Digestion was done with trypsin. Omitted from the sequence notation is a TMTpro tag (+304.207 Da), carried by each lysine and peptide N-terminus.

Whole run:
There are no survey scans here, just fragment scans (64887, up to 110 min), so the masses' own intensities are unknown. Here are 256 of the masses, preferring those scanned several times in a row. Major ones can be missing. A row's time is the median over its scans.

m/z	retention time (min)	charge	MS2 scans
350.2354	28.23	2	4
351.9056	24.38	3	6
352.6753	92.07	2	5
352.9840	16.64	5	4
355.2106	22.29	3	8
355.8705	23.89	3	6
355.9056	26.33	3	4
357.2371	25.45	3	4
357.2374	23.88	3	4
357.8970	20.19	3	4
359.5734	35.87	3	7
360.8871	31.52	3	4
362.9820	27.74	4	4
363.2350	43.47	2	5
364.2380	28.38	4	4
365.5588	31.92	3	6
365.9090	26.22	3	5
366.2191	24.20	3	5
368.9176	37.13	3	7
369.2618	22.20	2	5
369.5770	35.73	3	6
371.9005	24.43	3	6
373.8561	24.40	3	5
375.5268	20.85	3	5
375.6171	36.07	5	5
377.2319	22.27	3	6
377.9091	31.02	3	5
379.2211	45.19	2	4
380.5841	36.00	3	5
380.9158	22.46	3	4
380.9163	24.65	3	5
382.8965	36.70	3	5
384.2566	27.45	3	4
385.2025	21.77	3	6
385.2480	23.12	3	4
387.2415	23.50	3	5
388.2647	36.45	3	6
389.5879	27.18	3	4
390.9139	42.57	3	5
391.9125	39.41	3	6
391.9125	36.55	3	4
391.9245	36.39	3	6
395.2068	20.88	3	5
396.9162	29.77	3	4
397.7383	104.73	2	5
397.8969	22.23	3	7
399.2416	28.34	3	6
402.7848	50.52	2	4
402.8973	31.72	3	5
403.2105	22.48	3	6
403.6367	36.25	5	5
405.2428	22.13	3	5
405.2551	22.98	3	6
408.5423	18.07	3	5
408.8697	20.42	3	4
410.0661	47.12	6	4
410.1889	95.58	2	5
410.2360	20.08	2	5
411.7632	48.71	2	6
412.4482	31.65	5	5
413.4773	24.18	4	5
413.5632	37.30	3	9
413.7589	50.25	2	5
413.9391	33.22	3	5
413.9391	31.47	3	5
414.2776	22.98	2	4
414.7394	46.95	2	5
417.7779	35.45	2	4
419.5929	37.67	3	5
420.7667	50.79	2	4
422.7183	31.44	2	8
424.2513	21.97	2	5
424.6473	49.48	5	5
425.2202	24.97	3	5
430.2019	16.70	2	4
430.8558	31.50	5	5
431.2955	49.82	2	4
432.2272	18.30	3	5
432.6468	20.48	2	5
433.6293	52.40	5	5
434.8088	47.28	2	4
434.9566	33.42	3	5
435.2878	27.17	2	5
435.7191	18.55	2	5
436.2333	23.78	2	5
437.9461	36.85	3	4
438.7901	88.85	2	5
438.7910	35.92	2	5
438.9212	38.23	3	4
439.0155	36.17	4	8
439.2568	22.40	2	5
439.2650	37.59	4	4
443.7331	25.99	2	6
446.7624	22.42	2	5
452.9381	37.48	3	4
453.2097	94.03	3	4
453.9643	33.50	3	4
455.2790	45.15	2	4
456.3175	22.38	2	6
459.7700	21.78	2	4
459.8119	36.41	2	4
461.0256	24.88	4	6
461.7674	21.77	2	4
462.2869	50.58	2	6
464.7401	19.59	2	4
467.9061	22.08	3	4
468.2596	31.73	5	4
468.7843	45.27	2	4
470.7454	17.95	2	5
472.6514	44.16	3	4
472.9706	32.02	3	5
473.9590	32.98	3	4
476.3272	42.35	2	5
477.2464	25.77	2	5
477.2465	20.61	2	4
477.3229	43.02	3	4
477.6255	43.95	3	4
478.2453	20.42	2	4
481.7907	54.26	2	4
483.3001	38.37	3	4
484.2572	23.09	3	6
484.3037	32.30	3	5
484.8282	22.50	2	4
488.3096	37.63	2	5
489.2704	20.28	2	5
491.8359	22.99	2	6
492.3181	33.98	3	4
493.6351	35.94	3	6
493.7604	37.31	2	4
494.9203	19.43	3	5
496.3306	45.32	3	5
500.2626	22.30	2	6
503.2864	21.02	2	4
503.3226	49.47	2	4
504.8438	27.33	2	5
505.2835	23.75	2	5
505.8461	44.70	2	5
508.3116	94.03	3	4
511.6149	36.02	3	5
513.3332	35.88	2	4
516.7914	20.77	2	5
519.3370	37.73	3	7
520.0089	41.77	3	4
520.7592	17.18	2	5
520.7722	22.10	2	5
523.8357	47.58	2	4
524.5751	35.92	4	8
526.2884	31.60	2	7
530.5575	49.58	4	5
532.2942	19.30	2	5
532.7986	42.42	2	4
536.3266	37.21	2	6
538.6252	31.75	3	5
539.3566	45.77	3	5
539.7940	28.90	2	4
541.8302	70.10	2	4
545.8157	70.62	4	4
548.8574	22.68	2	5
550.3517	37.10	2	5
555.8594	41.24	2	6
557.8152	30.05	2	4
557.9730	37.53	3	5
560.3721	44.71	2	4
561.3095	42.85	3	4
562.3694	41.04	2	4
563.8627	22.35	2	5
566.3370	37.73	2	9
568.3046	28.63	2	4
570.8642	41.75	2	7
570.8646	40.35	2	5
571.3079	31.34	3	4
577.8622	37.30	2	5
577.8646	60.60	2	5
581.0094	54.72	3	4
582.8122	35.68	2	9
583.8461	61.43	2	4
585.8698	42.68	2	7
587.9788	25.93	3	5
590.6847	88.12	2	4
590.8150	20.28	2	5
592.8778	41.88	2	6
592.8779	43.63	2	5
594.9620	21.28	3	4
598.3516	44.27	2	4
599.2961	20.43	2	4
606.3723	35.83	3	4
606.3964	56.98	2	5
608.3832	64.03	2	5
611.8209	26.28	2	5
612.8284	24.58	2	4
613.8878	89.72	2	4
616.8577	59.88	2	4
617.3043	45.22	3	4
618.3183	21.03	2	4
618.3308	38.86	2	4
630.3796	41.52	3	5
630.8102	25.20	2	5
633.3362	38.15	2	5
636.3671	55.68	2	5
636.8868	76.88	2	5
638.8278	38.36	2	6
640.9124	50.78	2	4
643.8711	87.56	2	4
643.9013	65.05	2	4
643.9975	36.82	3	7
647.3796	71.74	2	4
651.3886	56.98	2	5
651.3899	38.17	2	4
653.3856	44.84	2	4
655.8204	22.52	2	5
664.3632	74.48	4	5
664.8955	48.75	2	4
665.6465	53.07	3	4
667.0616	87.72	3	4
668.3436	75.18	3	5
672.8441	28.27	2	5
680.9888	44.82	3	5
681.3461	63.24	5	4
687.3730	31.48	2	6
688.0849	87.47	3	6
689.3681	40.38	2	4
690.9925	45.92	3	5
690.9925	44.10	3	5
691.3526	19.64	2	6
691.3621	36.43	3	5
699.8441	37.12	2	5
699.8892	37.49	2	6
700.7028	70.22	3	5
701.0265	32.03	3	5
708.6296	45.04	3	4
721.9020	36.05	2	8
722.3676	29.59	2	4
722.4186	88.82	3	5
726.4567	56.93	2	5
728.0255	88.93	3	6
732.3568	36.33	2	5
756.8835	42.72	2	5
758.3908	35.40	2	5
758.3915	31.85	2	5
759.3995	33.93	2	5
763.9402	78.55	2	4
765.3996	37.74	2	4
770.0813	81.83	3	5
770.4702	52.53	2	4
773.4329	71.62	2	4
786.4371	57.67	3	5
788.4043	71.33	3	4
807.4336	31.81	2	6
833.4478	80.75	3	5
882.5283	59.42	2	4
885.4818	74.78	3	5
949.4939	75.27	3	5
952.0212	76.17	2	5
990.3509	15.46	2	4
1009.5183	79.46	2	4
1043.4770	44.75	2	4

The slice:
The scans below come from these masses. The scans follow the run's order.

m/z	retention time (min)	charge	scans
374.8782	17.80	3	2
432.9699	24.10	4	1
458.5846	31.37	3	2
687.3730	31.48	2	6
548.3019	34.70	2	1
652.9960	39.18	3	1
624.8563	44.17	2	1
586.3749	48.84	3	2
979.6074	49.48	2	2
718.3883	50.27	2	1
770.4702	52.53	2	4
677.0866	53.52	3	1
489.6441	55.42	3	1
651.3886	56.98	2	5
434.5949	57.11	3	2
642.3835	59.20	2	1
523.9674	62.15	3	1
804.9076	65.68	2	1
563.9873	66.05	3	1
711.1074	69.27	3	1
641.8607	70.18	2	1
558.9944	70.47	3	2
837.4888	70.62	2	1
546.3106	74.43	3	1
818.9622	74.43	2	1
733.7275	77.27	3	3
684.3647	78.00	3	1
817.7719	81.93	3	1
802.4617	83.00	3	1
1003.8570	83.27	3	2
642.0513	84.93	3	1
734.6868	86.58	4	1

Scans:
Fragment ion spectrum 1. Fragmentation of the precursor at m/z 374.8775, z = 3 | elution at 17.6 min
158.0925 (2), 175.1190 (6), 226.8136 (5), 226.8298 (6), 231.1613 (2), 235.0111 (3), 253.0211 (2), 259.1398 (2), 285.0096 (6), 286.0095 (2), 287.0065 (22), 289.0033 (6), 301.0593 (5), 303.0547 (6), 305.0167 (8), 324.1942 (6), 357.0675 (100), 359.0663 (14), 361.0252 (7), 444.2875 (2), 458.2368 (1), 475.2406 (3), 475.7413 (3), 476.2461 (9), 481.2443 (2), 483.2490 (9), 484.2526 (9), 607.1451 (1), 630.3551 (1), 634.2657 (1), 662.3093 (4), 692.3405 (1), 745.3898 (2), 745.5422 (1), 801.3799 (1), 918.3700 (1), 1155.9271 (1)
Peptide candidates:
* RADEATR (85%)
* anything else (15%)
Ions assigned:
y1	175.1190
y4	476.2461
y6	662.3093
b1 2+	231.1613
b3 2+	324.1942
y1-NH3	158.0925
y2-NH3	259.1398
y4-H2O	458.2368
b3-NH3	630.3551

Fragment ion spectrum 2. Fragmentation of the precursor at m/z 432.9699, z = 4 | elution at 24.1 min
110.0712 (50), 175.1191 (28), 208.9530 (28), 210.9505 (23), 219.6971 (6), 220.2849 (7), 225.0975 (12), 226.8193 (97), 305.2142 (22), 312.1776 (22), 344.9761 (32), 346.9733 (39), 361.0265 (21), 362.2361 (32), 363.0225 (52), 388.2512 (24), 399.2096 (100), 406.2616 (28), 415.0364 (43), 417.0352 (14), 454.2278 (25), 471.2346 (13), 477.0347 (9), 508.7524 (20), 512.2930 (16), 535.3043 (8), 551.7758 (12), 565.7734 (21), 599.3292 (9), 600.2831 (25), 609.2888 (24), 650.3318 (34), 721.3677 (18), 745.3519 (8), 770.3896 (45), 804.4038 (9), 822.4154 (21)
Peptide candidates:
* TQ[Deamidated]DATHGNSLSHR (99%)
Ions assigned:
y1	175.1191
y2	312.1776
y3	399.2096
y4	512.2930
y5	599.3292
y7	770.3896
y8 2+	454.2278
b1	406.2616
b2	535.3043
b3	650.3318
b4	721.3677
b5	822.4154
b7 2+	508.7524
b8 2+	565.7734
b9 2+	609.2888
b5-H2O	804.4038
b6-H2O 2+	471.2346
b9-H2O 2+	600.2831
int SH	225.0975
immonium H	110.0712
tag ion	305.2142

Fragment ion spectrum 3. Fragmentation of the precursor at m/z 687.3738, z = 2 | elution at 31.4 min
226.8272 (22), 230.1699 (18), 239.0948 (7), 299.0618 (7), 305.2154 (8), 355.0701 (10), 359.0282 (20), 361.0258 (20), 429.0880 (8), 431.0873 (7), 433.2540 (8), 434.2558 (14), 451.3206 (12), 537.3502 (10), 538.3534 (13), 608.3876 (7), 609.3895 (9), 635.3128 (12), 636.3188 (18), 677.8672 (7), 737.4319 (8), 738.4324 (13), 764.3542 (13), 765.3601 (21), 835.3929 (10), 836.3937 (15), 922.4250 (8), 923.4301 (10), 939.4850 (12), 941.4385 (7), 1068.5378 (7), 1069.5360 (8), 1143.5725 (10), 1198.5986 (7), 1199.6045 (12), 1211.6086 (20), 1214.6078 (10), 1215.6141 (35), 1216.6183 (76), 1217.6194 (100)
Peptide candidates:
* ESDEASK (99%)
Ions assigned:
y1	451.3206
y2	538.3534
y3	609.3895
y4	738.4324
b1	434.2558
b3	636.3188
b4	765.3601
b5	836.3937
b6	923.4301
tag ion	305.2154

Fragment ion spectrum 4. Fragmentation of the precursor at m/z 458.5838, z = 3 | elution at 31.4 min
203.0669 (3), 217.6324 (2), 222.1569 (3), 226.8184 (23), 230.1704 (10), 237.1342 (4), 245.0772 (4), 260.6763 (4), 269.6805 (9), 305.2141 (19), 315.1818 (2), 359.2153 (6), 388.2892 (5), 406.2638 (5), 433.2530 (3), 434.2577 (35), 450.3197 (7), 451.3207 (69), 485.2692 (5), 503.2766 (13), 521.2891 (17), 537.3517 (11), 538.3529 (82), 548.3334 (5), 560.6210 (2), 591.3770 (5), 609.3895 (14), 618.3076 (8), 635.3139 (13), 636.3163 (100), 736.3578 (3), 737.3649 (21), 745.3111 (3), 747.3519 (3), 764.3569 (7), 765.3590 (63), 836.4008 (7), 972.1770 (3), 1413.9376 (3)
The same neutral mass as scan 3, in a different charge state and at about the same time. Shared peaks include that scan's b1, b3, b4, b5, y1, y2 and y3.
Peptide candidates:
* ESDEASK (99%)
Ions assigned:
y1	451.3207
y2	538.3529
y2 2+	269.6805
y3	609.3895
b1	434.2577
b2	521.2891
b3	636.3163
b4	765.3590
b5	836.4008
y2-H2O 2+	260.6763
y3-H2O	591.3770
b2-H2O	503.2766
b3-H2O	618.3076
b4-H2O	747.3519
a1	406.2638
a4	737.3649
int SD	203.0669
int DE	245.0772
tag ion	305.2141

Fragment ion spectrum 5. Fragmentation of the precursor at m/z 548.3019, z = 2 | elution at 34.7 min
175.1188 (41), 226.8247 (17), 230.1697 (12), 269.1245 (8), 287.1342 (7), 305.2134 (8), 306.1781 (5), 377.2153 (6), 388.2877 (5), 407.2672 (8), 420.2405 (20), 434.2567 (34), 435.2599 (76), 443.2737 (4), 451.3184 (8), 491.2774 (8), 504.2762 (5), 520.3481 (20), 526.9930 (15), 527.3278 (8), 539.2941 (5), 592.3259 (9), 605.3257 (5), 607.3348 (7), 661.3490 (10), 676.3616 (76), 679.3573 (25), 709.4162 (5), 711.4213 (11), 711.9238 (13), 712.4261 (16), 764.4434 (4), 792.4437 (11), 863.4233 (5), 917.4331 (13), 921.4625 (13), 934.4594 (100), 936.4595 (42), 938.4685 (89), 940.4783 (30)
Peptide candidates:
* DATSLER (99%)
Ions assigned:
y1	175.1188
y4	504.2762
y5	605.3257
y6	676.3616
b1	420.2405
b2	491.2774
b3	592.3259
b4	679.3573
b5	792.4437
y2-NH3	287.1342
b4-H2O	661.3490
a5	764.4434
precursor-H2O 2+	539.2941
tag ion	305.2134

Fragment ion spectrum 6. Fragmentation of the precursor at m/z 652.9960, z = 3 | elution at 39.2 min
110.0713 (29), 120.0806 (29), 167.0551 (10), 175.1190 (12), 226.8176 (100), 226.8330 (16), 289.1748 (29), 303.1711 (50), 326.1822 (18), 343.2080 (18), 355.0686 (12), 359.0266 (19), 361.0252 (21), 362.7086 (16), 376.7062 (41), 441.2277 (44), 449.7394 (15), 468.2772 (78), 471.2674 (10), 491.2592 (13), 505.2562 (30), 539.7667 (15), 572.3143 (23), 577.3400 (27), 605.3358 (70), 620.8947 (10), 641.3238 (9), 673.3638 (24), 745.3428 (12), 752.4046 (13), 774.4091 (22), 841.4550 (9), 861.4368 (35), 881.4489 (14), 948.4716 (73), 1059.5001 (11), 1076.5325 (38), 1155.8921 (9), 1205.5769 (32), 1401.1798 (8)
Peptide candidates:
* YHFEQSSTTTQPAR (99%)
Ions assigned:
y1	175.1190
y3	343.2080
y4	471.2674
y5	572.3143
y6	673.3638
y7	774.4091
y8	861.4368
y9	948.4716
y10	1076.5325
y11	1205.5769
b1	468.2772
b2	605.3358
b2 2+	303.1711
b3	752.4046
b3 2+	376.7062
b4	881.4489
b4 2+	441.2277
b5 2+	505.2562
y3-NH3	326.1822
y10-NH3	1059.5001
b6-H2O 2+	539.7667
a2	577.3400
immonium H	110.0713
immonium F	120.0806

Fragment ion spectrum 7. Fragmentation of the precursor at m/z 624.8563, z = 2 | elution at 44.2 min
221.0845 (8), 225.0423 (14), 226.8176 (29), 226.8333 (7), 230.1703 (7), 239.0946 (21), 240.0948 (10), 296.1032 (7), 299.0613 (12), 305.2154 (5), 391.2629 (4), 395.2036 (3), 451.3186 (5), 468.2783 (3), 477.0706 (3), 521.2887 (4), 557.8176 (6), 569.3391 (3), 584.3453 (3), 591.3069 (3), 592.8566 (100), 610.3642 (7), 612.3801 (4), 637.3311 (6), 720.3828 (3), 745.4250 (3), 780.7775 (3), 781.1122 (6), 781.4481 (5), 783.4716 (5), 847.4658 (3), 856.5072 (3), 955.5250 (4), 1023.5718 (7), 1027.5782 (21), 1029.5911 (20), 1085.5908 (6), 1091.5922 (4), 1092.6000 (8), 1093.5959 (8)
Peptide candidates:
* NAM[Oxidation]PLLNR (90%)
Ions assigned:
y5	612.3801
b3	637.3311
b5	847.4658
b5-CH4SO	783.4716
a1	391.2629
precursor-CH4SO 2+	592.8566
tag ion	305.2154

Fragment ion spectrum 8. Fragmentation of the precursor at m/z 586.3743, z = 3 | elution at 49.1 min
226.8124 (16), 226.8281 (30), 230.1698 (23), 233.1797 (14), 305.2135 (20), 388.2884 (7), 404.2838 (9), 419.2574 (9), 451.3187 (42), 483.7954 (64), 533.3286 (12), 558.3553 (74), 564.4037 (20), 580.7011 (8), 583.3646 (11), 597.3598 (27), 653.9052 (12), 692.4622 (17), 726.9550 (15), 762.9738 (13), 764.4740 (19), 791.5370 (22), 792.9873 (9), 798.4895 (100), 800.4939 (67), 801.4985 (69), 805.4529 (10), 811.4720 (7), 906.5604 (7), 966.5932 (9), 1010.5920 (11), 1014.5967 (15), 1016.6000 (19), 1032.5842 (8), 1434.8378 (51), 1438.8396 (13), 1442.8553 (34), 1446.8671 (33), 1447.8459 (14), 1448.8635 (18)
Peptide candidates:
* NKDVQLK (99%)
Ions assigned:
y1	451.3187
y2	564.4037
y3	692.4622
y4	791.5370
y5	906.5604
b1	419.2574
b3	966.5932
b3 2+	483.7954
b4 2+	533.3286
b5 2+	597.3598
b6 2+	653.9052
precursor-NH3 3+	580.7011
tag ion	305.2135

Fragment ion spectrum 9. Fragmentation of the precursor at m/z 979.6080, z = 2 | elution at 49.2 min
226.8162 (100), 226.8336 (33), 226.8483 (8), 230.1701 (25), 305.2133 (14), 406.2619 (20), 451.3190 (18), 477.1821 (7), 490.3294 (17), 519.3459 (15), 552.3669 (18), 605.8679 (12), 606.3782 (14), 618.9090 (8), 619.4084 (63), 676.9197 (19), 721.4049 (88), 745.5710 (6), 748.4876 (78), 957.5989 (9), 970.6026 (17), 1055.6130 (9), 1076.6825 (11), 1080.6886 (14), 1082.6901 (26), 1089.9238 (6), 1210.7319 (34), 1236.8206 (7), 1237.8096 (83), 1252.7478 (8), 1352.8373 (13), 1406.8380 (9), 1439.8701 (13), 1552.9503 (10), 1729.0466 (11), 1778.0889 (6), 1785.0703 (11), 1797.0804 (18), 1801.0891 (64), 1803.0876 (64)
Peptide candidates:
* TLSN[Deamidated]GKPVTK (99%)
Ions assigned:
y1	451.3190
y2	552.3669
y4	748.4876
y6	1237.8096
y6 2+	619.4084
y7	1352.8373
y7 2+	676.9197
y8	1439.8701
y9	1552.9503
b1	406.2619
b2	519.3459
b3	606.3782
b4	721.4049
b6	1210.7319
b6 2+	605.8679
b8	1406.8380
precursor-H2O 2+	970.6026
int GK	490.3294
tag ion	305.2133

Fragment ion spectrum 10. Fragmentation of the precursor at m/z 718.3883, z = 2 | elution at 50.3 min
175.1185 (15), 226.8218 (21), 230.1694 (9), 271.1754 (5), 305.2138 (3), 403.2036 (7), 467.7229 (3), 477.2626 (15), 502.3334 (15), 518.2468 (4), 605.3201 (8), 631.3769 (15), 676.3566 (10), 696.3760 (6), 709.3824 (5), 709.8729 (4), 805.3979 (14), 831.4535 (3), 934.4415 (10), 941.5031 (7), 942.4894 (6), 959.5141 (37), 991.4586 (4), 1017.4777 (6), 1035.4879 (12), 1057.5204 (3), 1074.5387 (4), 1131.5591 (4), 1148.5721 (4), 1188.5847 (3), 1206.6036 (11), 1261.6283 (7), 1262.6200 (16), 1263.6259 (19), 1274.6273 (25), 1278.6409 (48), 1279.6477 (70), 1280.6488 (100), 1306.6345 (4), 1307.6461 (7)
Peptide candidates:
* GDQAEETILR (99%)
Ions assigned:
y1	175.1185
y4	502.3334
y5	631.3769
y7	831.4535
y8	959.5141
y9	1074.5387
b2	477.2626
b3	605.3201
b4	676.3566
b5	805.3979
b6	934.4415
b7	1035.4879
b8	1148.5721
y2-NH3	271.1754
y8-H2O	941.5031
y8-NH3	942.4894
y9-NH3	1057.5204
b7-H2O	1017.4777
precursor-H2O 2+	709.3824
precursor-NH3 2+	709.8729
tag ion	305.2138

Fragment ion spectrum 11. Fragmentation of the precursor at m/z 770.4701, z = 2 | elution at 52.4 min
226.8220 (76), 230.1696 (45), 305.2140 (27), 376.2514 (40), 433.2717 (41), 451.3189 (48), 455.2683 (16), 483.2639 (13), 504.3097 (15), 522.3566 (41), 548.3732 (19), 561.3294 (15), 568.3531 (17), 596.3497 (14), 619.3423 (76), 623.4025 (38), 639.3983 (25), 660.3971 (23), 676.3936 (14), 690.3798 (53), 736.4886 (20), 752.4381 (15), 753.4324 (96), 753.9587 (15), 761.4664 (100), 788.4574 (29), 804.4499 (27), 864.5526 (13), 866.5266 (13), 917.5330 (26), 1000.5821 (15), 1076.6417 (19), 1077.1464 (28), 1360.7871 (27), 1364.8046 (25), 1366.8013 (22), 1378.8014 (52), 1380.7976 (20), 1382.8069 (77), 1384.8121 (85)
Peptide candidates:
* QQLNSLTK (75%)
* anything else (25%)
Ions assigned:
y1	451.3189
y5	866.5266
b1	433.2717
b2	561.3294
b4	788.4574
precursor-H2O 2+	761.4664
tag ion	305.2140

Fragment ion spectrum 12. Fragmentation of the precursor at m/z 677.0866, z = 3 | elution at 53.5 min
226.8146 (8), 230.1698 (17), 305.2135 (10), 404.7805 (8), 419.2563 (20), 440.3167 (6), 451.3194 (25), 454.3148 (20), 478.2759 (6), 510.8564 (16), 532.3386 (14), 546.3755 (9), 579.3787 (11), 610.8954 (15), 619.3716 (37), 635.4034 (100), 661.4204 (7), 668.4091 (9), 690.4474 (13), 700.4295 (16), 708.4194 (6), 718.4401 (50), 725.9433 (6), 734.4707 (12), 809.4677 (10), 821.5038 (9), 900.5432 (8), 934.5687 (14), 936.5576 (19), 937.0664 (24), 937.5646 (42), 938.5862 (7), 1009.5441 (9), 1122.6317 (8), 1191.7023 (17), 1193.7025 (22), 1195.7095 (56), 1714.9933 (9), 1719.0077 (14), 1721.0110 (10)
Peptide candidates:
* KAVLAETEQK (99%)
Ions assigned:
y1	451.3194
y2	579.3787
y3	708.4194
y4	809.4677
y6	1009.5441
y7	1122.6317
b2 2+	404.7805
b3 2+	454.3148
b4 2+	510.8564
b5 2+	546.3755
b6 2+	610.8954
b7 2+	661.4204
b8 2+	725.9433
tag ion	305.2135
Probable co-eluting peptide: NLSVPSK [z=2] - b2 532.3386, b3 619.3716, y3 635.4034, b4 718.4401, y4 734.4707, y5 821.5038

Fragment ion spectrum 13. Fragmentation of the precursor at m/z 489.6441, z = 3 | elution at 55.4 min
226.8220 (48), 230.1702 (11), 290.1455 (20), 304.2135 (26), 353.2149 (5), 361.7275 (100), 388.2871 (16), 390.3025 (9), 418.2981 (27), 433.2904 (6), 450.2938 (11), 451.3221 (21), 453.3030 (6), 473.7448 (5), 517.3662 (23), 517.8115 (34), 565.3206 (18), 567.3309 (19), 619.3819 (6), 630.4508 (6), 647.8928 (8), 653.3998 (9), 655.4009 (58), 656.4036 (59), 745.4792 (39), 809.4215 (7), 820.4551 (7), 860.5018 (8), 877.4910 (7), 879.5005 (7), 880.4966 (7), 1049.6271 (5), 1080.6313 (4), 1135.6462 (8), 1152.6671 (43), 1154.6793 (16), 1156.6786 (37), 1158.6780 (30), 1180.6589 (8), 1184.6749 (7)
Peptide candidates:
* LVLDDRK (99%)
Ions assigned:
y1	451.3221
y2 2+	304.2135
y3 2+	361.7275
y6	1049.6271
b1	418.2981
b2	517.3662
b3	630.4508
b4	745.4792
b5	860.5018
y3-NH3 2+	353.2149
y4-NH3	820.4551
a1	390.3025

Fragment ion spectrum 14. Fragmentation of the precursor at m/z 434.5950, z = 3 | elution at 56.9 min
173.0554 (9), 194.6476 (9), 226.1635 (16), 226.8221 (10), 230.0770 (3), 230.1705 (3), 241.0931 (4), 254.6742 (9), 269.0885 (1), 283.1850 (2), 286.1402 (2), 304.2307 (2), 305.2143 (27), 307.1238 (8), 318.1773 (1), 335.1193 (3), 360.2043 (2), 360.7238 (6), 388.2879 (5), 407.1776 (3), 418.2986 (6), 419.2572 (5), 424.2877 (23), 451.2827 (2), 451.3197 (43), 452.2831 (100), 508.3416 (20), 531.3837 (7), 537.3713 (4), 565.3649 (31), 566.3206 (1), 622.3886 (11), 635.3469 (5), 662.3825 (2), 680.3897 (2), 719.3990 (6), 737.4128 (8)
Peptide candidates:
* FIGDGGK (99%)
Ions assigned:
y1	451.3197
y1 2+	226.1635
y2	508.3416
y2 2+	254.6742
y3 2+	283.1850
y4	680.3897
b1	452.2831
b2	565.3649
b3	622.3886
b4	737.4128
y4-H2O	662.3825
y5-H2O 2+	360.2043
b4-H2O	719.3990
a1	424.2877
a2	537.3713
int GD	173.0554
int GDG	230.0770
int IGD	286.1402
tag ion	305.2143

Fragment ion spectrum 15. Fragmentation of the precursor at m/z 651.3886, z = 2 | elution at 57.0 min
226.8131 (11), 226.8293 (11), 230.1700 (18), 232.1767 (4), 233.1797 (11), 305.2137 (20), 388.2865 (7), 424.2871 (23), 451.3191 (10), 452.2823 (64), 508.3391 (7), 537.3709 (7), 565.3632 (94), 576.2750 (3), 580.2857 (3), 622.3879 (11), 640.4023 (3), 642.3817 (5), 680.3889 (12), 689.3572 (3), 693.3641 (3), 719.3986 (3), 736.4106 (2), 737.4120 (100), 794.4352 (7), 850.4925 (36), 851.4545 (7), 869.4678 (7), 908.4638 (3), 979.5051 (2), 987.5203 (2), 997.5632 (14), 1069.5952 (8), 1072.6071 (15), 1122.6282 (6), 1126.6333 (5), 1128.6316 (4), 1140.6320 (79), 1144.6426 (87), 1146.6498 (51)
The same neutral mass as scan 14, in a different charge state and at about the same time. Shared peaks include scan 14's b1, b2, b3, b4, y1, y2 and y4.
Peptide candidates:
* FIGDGGK (99%)
Ions assigned:
y1	451.3191
y2	508.3391
y4	680.3889
y6	850.4925
b1	452.2823
b2	565.3632
b3	622.3879
b4	737.4120
b5	794.4352
b6	851.4545
b4-H2O	719.3986
a1	424.2871
a2	537.3709
precursor-H2O 2+	642.3817
tag ion	305.2137

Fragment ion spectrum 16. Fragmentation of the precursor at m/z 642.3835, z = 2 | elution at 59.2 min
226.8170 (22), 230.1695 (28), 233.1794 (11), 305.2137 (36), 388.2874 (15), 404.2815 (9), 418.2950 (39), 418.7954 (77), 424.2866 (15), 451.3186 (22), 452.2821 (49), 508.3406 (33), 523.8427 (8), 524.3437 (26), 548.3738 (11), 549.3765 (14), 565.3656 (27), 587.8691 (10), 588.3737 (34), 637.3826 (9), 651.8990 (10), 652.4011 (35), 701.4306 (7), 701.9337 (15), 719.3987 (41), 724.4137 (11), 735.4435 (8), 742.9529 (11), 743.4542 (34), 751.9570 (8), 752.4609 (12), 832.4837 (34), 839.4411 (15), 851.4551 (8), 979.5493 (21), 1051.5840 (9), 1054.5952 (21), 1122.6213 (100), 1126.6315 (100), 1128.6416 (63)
Relative to scan 15, the neutral mass is about 18.01 Da lighter. The peaks in common include that scan's b1, b2, y1 and y2. Moved by the same mass: scan 15's b4 to 719.3987, y6 to 832.4837.
Peptide candidates:
* FIGD[Dehydrated]GGK (80%)
* anything else (20%)
Ions assigned:
y1	451.3186
y2	508.3406
y6	832.4837
b1	452.2821
b2	565.3656
b4	719.3987
a1	424.2866
tag ion	305.2137

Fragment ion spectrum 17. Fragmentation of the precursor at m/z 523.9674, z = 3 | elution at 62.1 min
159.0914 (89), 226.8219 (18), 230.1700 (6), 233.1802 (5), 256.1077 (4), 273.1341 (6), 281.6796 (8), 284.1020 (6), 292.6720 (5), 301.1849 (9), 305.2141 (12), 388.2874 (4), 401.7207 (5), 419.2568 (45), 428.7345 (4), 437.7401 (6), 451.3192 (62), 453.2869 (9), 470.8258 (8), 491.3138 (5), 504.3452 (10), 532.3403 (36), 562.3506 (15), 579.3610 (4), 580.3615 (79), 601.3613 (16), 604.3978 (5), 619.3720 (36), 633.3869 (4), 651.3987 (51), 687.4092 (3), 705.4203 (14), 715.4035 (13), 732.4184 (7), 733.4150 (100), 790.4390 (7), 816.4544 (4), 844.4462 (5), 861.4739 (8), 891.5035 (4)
Peptide candidates:
* NLSNWAEK (99%)
Ions assigned:
y1	451.3192
y2	580.3615
y3	651.3987
b1	419.2568
b2	532.3403
b3	619.3720
b4	733.4150
y2-H2O	562.3506
y2-H2O 2+	281.6796
y3-H2O	633.3869
b3-H2O	601.3613
b4-H2O	715.4035
a2	504.3452
a4	705.4203
immonium W	159.0914
tag ion	305.2141

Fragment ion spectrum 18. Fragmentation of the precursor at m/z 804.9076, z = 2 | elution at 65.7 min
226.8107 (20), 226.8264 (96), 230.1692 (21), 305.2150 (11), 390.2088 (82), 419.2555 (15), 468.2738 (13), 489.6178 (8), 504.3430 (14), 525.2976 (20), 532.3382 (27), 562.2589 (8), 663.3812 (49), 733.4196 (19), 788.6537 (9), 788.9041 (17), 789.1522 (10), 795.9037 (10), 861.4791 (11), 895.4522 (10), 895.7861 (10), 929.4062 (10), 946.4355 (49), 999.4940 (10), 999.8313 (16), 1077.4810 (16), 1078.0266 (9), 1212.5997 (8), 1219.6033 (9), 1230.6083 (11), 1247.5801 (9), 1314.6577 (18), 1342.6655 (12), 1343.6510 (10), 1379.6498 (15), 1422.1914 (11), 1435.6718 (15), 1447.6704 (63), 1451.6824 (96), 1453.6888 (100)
Peptide candidates:
* GGLMPTWGDSQR (99%)
Ions assigned:
y3	390.2088
y5	562.2589
y8	946.4355
y9	1077.4810
y11	1247.5801
b2	419.2555
b3	532.3382
b4	663.3812
b6	861.4791
b9	1219.6033
y8-NH3	929.4062
a3	504.3430
precursor-H2O 2+	795.9037
tag ion	305.2150

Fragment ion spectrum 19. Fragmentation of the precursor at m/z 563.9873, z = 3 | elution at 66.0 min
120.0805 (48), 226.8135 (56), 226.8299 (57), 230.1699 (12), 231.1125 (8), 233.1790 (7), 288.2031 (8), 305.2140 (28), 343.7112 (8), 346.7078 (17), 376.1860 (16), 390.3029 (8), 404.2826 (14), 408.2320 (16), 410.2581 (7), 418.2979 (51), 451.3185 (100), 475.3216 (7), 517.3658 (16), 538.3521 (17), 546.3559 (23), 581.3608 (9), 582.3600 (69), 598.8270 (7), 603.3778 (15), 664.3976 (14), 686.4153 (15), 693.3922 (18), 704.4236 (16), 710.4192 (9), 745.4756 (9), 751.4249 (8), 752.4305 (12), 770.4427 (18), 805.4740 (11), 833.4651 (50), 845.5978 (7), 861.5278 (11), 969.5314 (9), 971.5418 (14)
Peptide candidates:
* LQGTEFQMK (99%)
Ions assigned:
y1	451.3185
y2	582.3600
y3	710.4192
b1	418.2979
b2	546.3559
b3	603.3778
b4	704.4236
b5	833.4651
y3-NH3	693.3922
b4-H2O	686.4153
a1	390.3029
a5	805.4740
immonium F	120.0805
tag ion	305.2140

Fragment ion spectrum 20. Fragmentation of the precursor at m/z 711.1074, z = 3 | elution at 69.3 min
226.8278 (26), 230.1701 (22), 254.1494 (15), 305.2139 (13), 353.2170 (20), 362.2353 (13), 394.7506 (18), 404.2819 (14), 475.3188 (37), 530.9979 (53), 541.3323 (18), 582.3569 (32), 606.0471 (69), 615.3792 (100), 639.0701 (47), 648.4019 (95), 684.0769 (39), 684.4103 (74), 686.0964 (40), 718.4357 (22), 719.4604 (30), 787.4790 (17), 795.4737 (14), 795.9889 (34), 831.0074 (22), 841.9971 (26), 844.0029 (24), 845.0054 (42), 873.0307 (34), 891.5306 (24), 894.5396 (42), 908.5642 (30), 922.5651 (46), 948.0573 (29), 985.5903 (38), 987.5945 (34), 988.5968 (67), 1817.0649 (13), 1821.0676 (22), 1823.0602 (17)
Peptide candidates:
* VLRDQLKEPGVVIG (90%)
Ions assigned:
y6	541.3323
b1	404.2819
b4 2+	394.7506
b8 2+	795.9889
b10 2+	873.0307
b11 2+	922.5651
b8-NH3 2+	787.4790
tag ion	305.2139

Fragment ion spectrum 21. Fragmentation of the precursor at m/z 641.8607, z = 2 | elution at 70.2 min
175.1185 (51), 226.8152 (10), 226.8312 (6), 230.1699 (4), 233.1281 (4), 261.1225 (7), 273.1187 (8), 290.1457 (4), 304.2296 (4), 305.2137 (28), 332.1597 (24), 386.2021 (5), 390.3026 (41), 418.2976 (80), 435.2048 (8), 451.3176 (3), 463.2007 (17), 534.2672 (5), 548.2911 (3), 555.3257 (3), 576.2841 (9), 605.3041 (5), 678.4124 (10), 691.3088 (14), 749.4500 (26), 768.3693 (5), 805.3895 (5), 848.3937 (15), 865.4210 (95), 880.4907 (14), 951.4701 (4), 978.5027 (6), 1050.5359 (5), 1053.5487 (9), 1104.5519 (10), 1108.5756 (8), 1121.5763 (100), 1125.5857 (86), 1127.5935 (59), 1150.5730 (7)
Peptide candidates:
* IPYAMIDR (99%)
Ions assigned:
y1	175.1185
y2	290.1457
y4	534.2672
y5	605.3041
y6	768.3693
y7	865.4210
b1	418.2976
b3	678.4124
b4	749.4500
b5	880.4907
y2-NH3	273.1187
y3-NH3	386.2021
y7-NH3	848.3937
a1	390.3026
int PY-CO	233.1281
int PY	261.1225
int PYA	332.1597
int PYAM	463.2007
int PYAMI	576.2841
int PYAMID	691.3088
tag ion	305.2137

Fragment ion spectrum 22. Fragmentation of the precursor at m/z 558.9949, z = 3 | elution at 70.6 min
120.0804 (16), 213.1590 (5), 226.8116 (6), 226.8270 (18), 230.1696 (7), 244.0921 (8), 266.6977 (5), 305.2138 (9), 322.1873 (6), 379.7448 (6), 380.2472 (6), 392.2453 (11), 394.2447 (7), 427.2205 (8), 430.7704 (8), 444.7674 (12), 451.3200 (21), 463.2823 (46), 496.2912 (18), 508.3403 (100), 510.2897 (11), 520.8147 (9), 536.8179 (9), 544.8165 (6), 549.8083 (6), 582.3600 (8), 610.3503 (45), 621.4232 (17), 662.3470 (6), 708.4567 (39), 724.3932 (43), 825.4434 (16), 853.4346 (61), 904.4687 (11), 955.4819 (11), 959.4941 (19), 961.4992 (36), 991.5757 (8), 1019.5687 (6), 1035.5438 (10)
Peptide candidates:
* SAFNEISLGK with an M+1 precursor (99%)
Ions assigned:
y1	451.3200
y2	508.3403
y3	621.4232
y4	708.4567
b1	392.2453
b2	463.2823
b3	610.3503
b4	724.3932
b5	853.4346
b7-H2O	1035.5438
a3	582.3600
a5	825.4434
int NE	244.0921
immonium F	120.0804
tag ion	305.2138

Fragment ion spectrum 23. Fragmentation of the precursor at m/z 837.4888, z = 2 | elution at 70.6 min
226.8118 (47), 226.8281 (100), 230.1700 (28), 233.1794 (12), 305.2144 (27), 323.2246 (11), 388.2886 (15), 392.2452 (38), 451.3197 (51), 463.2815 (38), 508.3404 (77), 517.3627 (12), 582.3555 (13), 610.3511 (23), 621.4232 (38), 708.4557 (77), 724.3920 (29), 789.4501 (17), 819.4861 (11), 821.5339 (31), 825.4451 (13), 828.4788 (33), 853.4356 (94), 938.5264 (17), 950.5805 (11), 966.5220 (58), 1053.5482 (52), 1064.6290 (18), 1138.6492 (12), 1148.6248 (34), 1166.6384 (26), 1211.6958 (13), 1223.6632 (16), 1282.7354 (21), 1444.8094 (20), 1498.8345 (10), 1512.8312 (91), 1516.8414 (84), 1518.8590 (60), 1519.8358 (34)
Peptide candidates:
* SAFNEISLGK (99%)
Ions assigned:
y1	451.3197
y2	508.3404
y3	621.4232
y4	708.4557
y5	821.5339
y6	950.5805
y7	1064.6290
y8	1211.6958
y9	1282.7354
b1	392.2452
b2	463.2815
b3	610.3511
b4	724.3920
b5	853.4356
b6	966.5220
b7	1053.5482
b8	1166.6384
b9	1223.6632
b8-H2O	1148.6248
a3	582.3555
a5	825.4451
a6	938.5264
precursor-H2O 2+	828.4788
tag ion	305.2144

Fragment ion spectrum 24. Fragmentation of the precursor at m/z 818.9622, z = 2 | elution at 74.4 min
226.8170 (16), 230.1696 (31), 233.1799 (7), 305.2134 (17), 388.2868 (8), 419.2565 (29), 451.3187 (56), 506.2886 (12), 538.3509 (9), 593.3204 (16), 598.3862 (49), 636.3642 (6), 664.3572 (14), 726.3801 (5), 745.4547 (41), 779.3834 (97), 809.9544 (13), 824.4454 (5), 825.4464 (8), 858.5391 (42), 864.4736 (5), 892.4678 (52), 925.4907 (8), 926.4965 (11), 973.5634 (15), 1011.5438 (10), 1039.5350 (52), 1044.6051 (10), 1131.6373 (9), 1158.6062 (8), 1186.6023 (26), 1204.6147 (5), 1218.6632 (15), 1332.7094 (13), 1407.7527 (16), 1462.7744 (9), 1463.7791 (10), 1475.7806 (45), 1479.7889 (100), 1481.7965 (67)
Peptide candidates:
* NSSADLFFK (99%)
Ions assigned:
y1	451.3187
y2	598.3862
y3	745.4547
y4	858.5391
y5	973.5634
y6	1044.6051
y7	1131.6373
y8	1218.6632
b1	419.2565
b2	506.2886
b3	593.3204
b4	664.3572
b5	779.3834
b6	892.4678
b7	1039.5350
b8	1186.6023
a4	636.3642
a6	864.4736
a7	1011.5438
a8	1158.6062
precursor-H2O 2+	809.9544
tag ion	305.2134

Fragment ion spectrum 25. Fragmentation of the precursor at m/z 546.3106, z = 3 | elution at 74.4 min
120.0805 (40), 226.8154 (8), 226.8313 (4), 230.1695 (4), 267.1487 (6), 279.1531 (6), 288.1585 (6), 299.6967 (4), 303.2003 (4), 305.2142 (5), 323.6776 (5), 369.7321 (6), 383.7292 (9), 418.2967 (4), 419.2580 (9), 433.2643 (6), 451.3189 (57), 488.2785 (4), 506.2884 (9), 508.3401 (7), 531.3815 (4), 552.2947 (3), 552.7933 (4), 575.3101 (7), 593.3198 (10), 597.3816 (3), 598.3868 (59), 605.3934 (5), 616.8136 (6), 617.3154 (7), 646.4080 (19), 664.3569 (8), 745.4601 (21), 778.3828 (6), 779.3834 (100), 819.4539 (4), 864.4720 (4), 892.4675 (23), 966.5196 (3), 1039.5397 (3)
The same neutral mass as scan 24, at another charge and at about the same time. Shared peaks include that scan's b3, b4, b5, b6, b7, y1, y2 and y3.
Peptide candidates:
* NSSADLFFK (99%)
Ions assigned:
y1	451.3189
y2	598.3868
y2 2+	299.6967
y3	745.4601
b1	419.2580
b2	506.2884
b3	593.3198
b4	664.3569
b5	779.3834
b6	892.4675
b7	1039.5397
b2-H2O	488.2785
b3-H2O	575.3101
a6	864.4720
immonium F	120.0805
tag ion	305.2142

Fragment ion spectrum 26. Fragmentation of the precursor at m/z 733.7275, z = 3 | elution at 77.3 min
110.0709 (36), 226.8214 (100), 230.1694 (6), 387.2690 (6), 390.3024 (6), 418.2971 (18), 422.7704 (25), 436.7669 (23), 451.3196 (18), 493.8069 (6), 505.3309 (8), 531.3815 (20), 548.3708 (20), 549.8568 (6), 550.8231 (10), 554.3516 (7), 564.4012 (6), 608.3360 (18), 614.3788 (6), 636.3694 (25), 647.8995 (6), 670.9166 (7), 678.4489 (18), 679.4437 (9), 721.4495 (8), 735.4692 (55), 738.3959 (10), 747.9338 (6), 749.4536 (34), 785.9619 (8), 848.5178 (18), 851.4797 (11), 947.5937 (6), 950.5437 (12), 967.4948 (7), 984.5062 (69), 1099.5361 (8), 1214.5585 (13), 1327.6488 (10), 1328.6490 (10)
Peptide candidates:
* ILFGHLDDPQNQ[Deamidated]ELVR (40%)
* ILFGHLDDPQN[Deamidated]QELVR (30%)
* ILFGHLDDPQ[Deamidated]NQELVR (25%)
Localization is not certain.
Ions assigned (top candidate):
y3	387.2690
y8	984.5062
y9	1099.5361
y10	1214.5585
y11	1327.6488
b1	418.2971
b2	531.3815
b3	678.4489
b4	735.4692
b5 2+	436.7669
b7 2+	550.8231
b8 2+	608.3360
a1	390.3024
immonium H	110.0709
y11 isotope	1328.6490

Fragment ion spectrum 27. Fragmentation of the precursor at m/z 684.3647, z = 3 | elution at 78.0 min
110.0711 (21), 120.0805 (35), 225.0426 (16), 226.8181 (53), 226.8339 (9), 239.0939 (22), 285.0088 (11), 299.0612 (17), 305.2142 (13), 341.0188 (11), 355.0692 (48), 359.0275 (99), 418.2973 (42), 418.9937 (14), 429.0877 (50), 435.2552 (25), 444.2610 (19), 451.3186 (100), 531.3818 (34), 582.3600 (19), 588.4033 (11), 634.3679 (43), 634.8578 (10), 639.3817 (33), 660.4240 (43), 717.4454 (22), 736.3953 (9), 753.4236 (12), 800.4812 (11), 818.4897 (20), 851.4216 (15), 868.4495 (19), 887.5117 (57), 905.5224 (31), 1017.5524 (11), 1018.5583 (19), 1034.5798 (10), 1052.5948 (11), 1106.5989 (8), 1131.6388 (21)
Peptide candidates:
* IIEGTSFMDNGMK (99%)
Ions assigned:
y1	451.3186
y2	582.3600
y3	639.3817
y4	753.4236
y5	868.4495
b1	418.2973
b2	531.3818
b3	660.4240
b4	717.4454
b5	818.4897
b6	905.5224
b7	1052.5948
y4-NH3	736.3953
y5-NH3	851.4216
b5-H2O	800.4812
b6-H2O	887.5117
b7-H2O	1034.5798
immonium F	120.0805
tag ion	305.2142

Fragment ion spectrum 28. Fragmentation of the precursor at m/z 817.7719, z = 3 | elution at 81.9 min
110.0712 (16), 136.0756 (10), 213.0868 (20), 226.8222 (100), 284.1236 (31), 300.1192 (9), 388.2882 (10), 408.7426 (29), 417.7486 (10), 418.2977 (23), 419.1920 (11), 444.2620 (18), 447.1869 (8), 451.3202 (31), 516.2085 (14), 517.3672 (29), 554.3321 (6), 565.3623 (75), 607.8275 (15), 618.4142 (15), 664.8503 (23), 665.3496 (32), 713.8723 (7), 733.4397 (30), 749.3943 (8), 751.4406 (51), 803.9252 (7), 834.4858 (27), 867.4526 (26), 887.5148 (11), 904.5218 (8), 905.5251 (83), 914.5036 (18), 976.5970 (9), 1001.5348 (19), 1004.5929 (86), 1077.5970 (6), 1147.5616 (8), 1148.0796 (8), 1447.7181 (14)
Peptide candidates:
* LVTDTAVPDAYSYWNK (50%)
* IVTDTAVPDAYSYWNK (50%)
I/L variants: identical fragment masses.
Ions assigned (top candidate):
y1	451.3202
y2	565.3623
y3	751.4406
y4	914.5036
y5	1001.5348
y9	1447.7181
b1	418.2977
b2	517.3672
b3	618.4142
b4	733.4397
b5	834.4858
b6	905.5251
b7	1004.5929
y6-NH3	1147.5616
b6-H2O	887.5148
a7	976.5970
int PD	213.0868
int PDA	284.1236
int PDAY	447.1869
immonium Y	136.0756

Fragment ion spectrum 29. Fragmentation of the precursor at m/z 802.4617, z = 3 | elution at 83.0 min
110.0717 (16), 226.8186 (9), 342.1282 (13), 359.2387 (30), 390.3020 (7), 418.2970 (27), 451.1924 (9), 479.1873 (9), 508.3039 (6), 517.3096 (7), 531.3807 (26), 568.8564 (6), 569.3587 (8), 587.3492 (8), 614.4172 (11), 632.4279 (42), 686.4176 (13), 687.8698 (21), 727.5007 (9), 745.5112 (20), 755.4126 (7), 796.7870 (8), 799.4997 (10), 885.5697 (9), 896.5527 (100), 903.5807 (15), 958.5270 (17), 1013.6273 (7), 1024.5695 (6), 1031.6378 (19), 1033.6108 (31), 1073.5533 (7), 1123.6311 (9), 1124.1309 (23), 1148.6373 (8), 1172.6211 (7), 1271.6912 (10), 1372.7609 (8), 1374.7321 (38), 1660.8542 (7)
Peptide candidates:
* IITIGTQPEDHPIVLDIAR (99%)
Ions assigned:
y3	359.2387
y5	587.3492
y6	686.4176
y7	799.4997
y8	896.5527
y9	1033.6108
y9 2+	517.3096
y10	1148.6373
y12	1374.7321
y12 2+	687.8698
y15	1660.8542
b1	418.2970
b2	531.3807
b3	632.4279
b4	745.5112
b6	903.5807
b7	1031.6378
b10	1372.7609
b11 2+	755.4126
y9-H2O 2+	508.3039
b3-H2O	614.4172
b4-H2O	727.5007
b6-H2O	885.5697
b7-H2O	1013.6273
a1	390.3020
precursor-NH3 3+	796.7870
int PED	342.1282
int PEDH	479.1873
immonium H	110.0717

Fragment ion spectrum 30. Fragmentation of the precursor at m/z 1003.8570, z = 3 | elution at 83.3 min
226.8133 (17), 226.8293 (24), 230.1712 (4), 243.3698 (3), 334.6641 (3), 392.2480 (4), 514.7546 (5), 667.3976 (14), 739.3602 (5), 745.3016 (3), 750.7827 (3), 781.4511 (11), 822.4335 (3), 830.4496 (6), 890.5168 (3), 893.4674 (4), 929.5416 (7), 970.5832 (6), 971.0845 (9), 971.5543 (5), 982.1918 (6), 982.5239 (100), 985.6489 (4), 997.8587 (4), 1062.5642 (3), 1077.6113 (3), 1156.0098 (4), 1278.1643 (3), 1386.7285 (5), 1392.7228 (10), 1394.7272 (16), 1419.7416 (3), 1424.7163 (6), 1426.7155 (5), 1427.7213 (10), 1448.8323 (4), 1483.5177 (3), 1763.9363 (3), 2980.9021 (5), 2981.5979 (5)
Peptide candidates:
* SM[Oxidation]EAFAAFASDLDKASQQQLAR (90%)
Ions assigned:
y7	830.4496
y9 2+	667.3976
y10	1448.8323
y11 2+	781.4511
y13	1763.9363
y17 2+	1062.5642
b1	392.2480
b4	739.3602
y15-H2O 2+	982.5239
b5-CH4SO	822.4335
b6-CH4SO	893.4674
precursor-H2O 3+	997.8587

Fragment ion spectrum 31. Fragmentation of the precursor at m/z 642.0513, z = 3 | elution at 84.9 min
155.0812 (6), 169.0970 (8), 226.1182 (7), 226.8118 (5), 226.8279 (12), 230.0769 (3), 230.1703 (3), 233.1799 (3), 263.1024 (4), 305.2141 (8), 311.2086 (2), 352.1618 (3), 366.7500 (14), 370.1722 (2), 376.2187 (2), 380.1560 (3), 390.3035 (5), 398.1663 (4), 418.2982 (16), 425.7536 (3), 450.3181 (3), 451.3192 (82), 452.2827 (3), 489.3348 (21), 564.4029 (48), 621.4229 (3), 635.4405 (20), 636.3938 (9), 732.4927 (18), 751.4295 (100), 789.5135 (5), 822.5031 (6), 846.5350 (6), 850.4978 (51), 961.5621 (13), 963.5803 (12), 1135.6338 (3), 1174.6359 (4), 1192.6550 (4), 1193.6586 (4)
Peptide candidates:
* LAFDVIN[Deamidated]GGPALK (99%)
Ions assigned:
y1	451.3192
y2	564.4029
y3	635.4405
y4	732.4927
y4 2+	366.7500
y5	789.5135
y6	846.5350
y7	961.5621
b1	418.2982
b2	489.3348
b4	751.4295
b5	850.4978
b6	963.5803
b8	1135.6338
b9	1192.6550
b9-H2O	1174.6359
a1	390.3035
a5	822.5031
int GP	155.0812
int PA	169.0970
int GPA	226.1182
int N[Deamidated]GG	230.0769
int FD	263.1024
tag ion	305.2141
b9 isotope	1193.6586

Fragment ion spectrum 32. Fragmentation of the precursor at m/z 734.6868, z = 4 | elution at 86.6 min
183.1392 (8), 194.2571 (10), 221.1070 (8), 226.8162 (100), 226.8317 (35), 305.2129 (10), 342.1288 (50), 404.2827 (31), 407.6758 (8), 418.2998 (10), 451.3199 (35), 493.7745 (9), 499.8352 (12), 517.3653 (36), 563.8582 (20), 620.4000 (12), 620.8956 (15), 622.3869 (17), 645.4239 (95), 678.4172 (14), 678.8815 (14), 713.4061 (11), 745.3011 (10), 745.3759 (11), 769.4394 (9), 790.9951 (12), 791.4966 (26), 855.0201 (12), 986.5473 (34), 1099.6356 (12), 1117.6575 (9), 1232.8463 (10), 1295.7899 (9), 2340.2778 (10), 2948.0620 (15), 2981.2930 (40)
Peptide candidates:
* VIQPEDLQQILDLENKK (99%)
Ions assigned:
y1	451.3199
y4 2+	563.8582
y5 2+	620.4000
y8 2+	790.9951
y9 2+	855.0201
b1	404.2827
b2	517.3653
b3	645.4239
b6	986.5473
b7	1099.6356
int PED	342.1288
tag ion	305.2129

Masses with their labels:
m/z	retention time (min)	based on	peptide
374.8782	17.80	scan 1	RADEATR
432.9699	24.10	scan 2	TQ[Deamidated]DATHGNSLSHR
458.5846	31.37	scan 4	ESDEASK
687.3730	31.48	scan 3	ESDEASK
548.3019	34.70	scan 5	DATSLER
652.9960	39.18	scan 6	YHFEQSSTTTQPAR
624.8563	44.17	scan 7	NAM[Oxidation]PLLNR
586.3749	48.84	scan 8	NKDVQLK
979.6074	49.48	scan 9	TLSN[Deamidated]GKPVTK
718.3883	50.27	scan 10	GDQAEETILR
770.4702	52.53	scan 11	QQLNSLTK (uncertain)
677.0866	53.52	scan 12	KAVLAETEQK
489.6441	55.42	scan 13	LVLDDRK
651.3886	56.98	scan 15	FIGDGGK
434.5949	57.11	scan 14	FIGDGGK
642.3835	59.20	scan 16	FIGD[Dehydrated]GGK (uncertain)
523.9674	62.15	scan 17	NLSNWAEK
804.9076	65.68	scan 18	GGLMPTWGDSQR
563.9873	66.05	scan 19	LQGTEFQMK
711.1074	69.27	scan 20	VLRDQLKEPGVVIG
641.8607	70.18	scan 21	IPYAMIDR
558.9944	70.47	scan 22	SAFNEISLGK with an M+1 precursor
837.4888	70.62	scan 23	SAFNEISLGK
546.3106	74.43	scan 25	NSSADLFFK
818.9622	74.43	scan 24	NSSADLFFK
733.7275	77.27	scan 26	ILFGHLDDPQNQ[Deamidated]ELVR (site uncertain)
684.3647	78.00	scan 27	IIEGTSFMDNGMK
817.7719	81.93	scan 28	LVTDTAVPDAYSYWNK (I or L uncertain)
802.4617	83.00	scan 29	IITIGTQPEDHPIVLDIAR
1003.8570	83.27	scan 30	SM[Oxidation]EAFAAFASDLDKASQQQLAR
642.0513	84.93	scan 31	LAFDVIN[Deamidated]GGPALK
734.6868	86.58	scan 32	VIQPEDLQQILDLENKK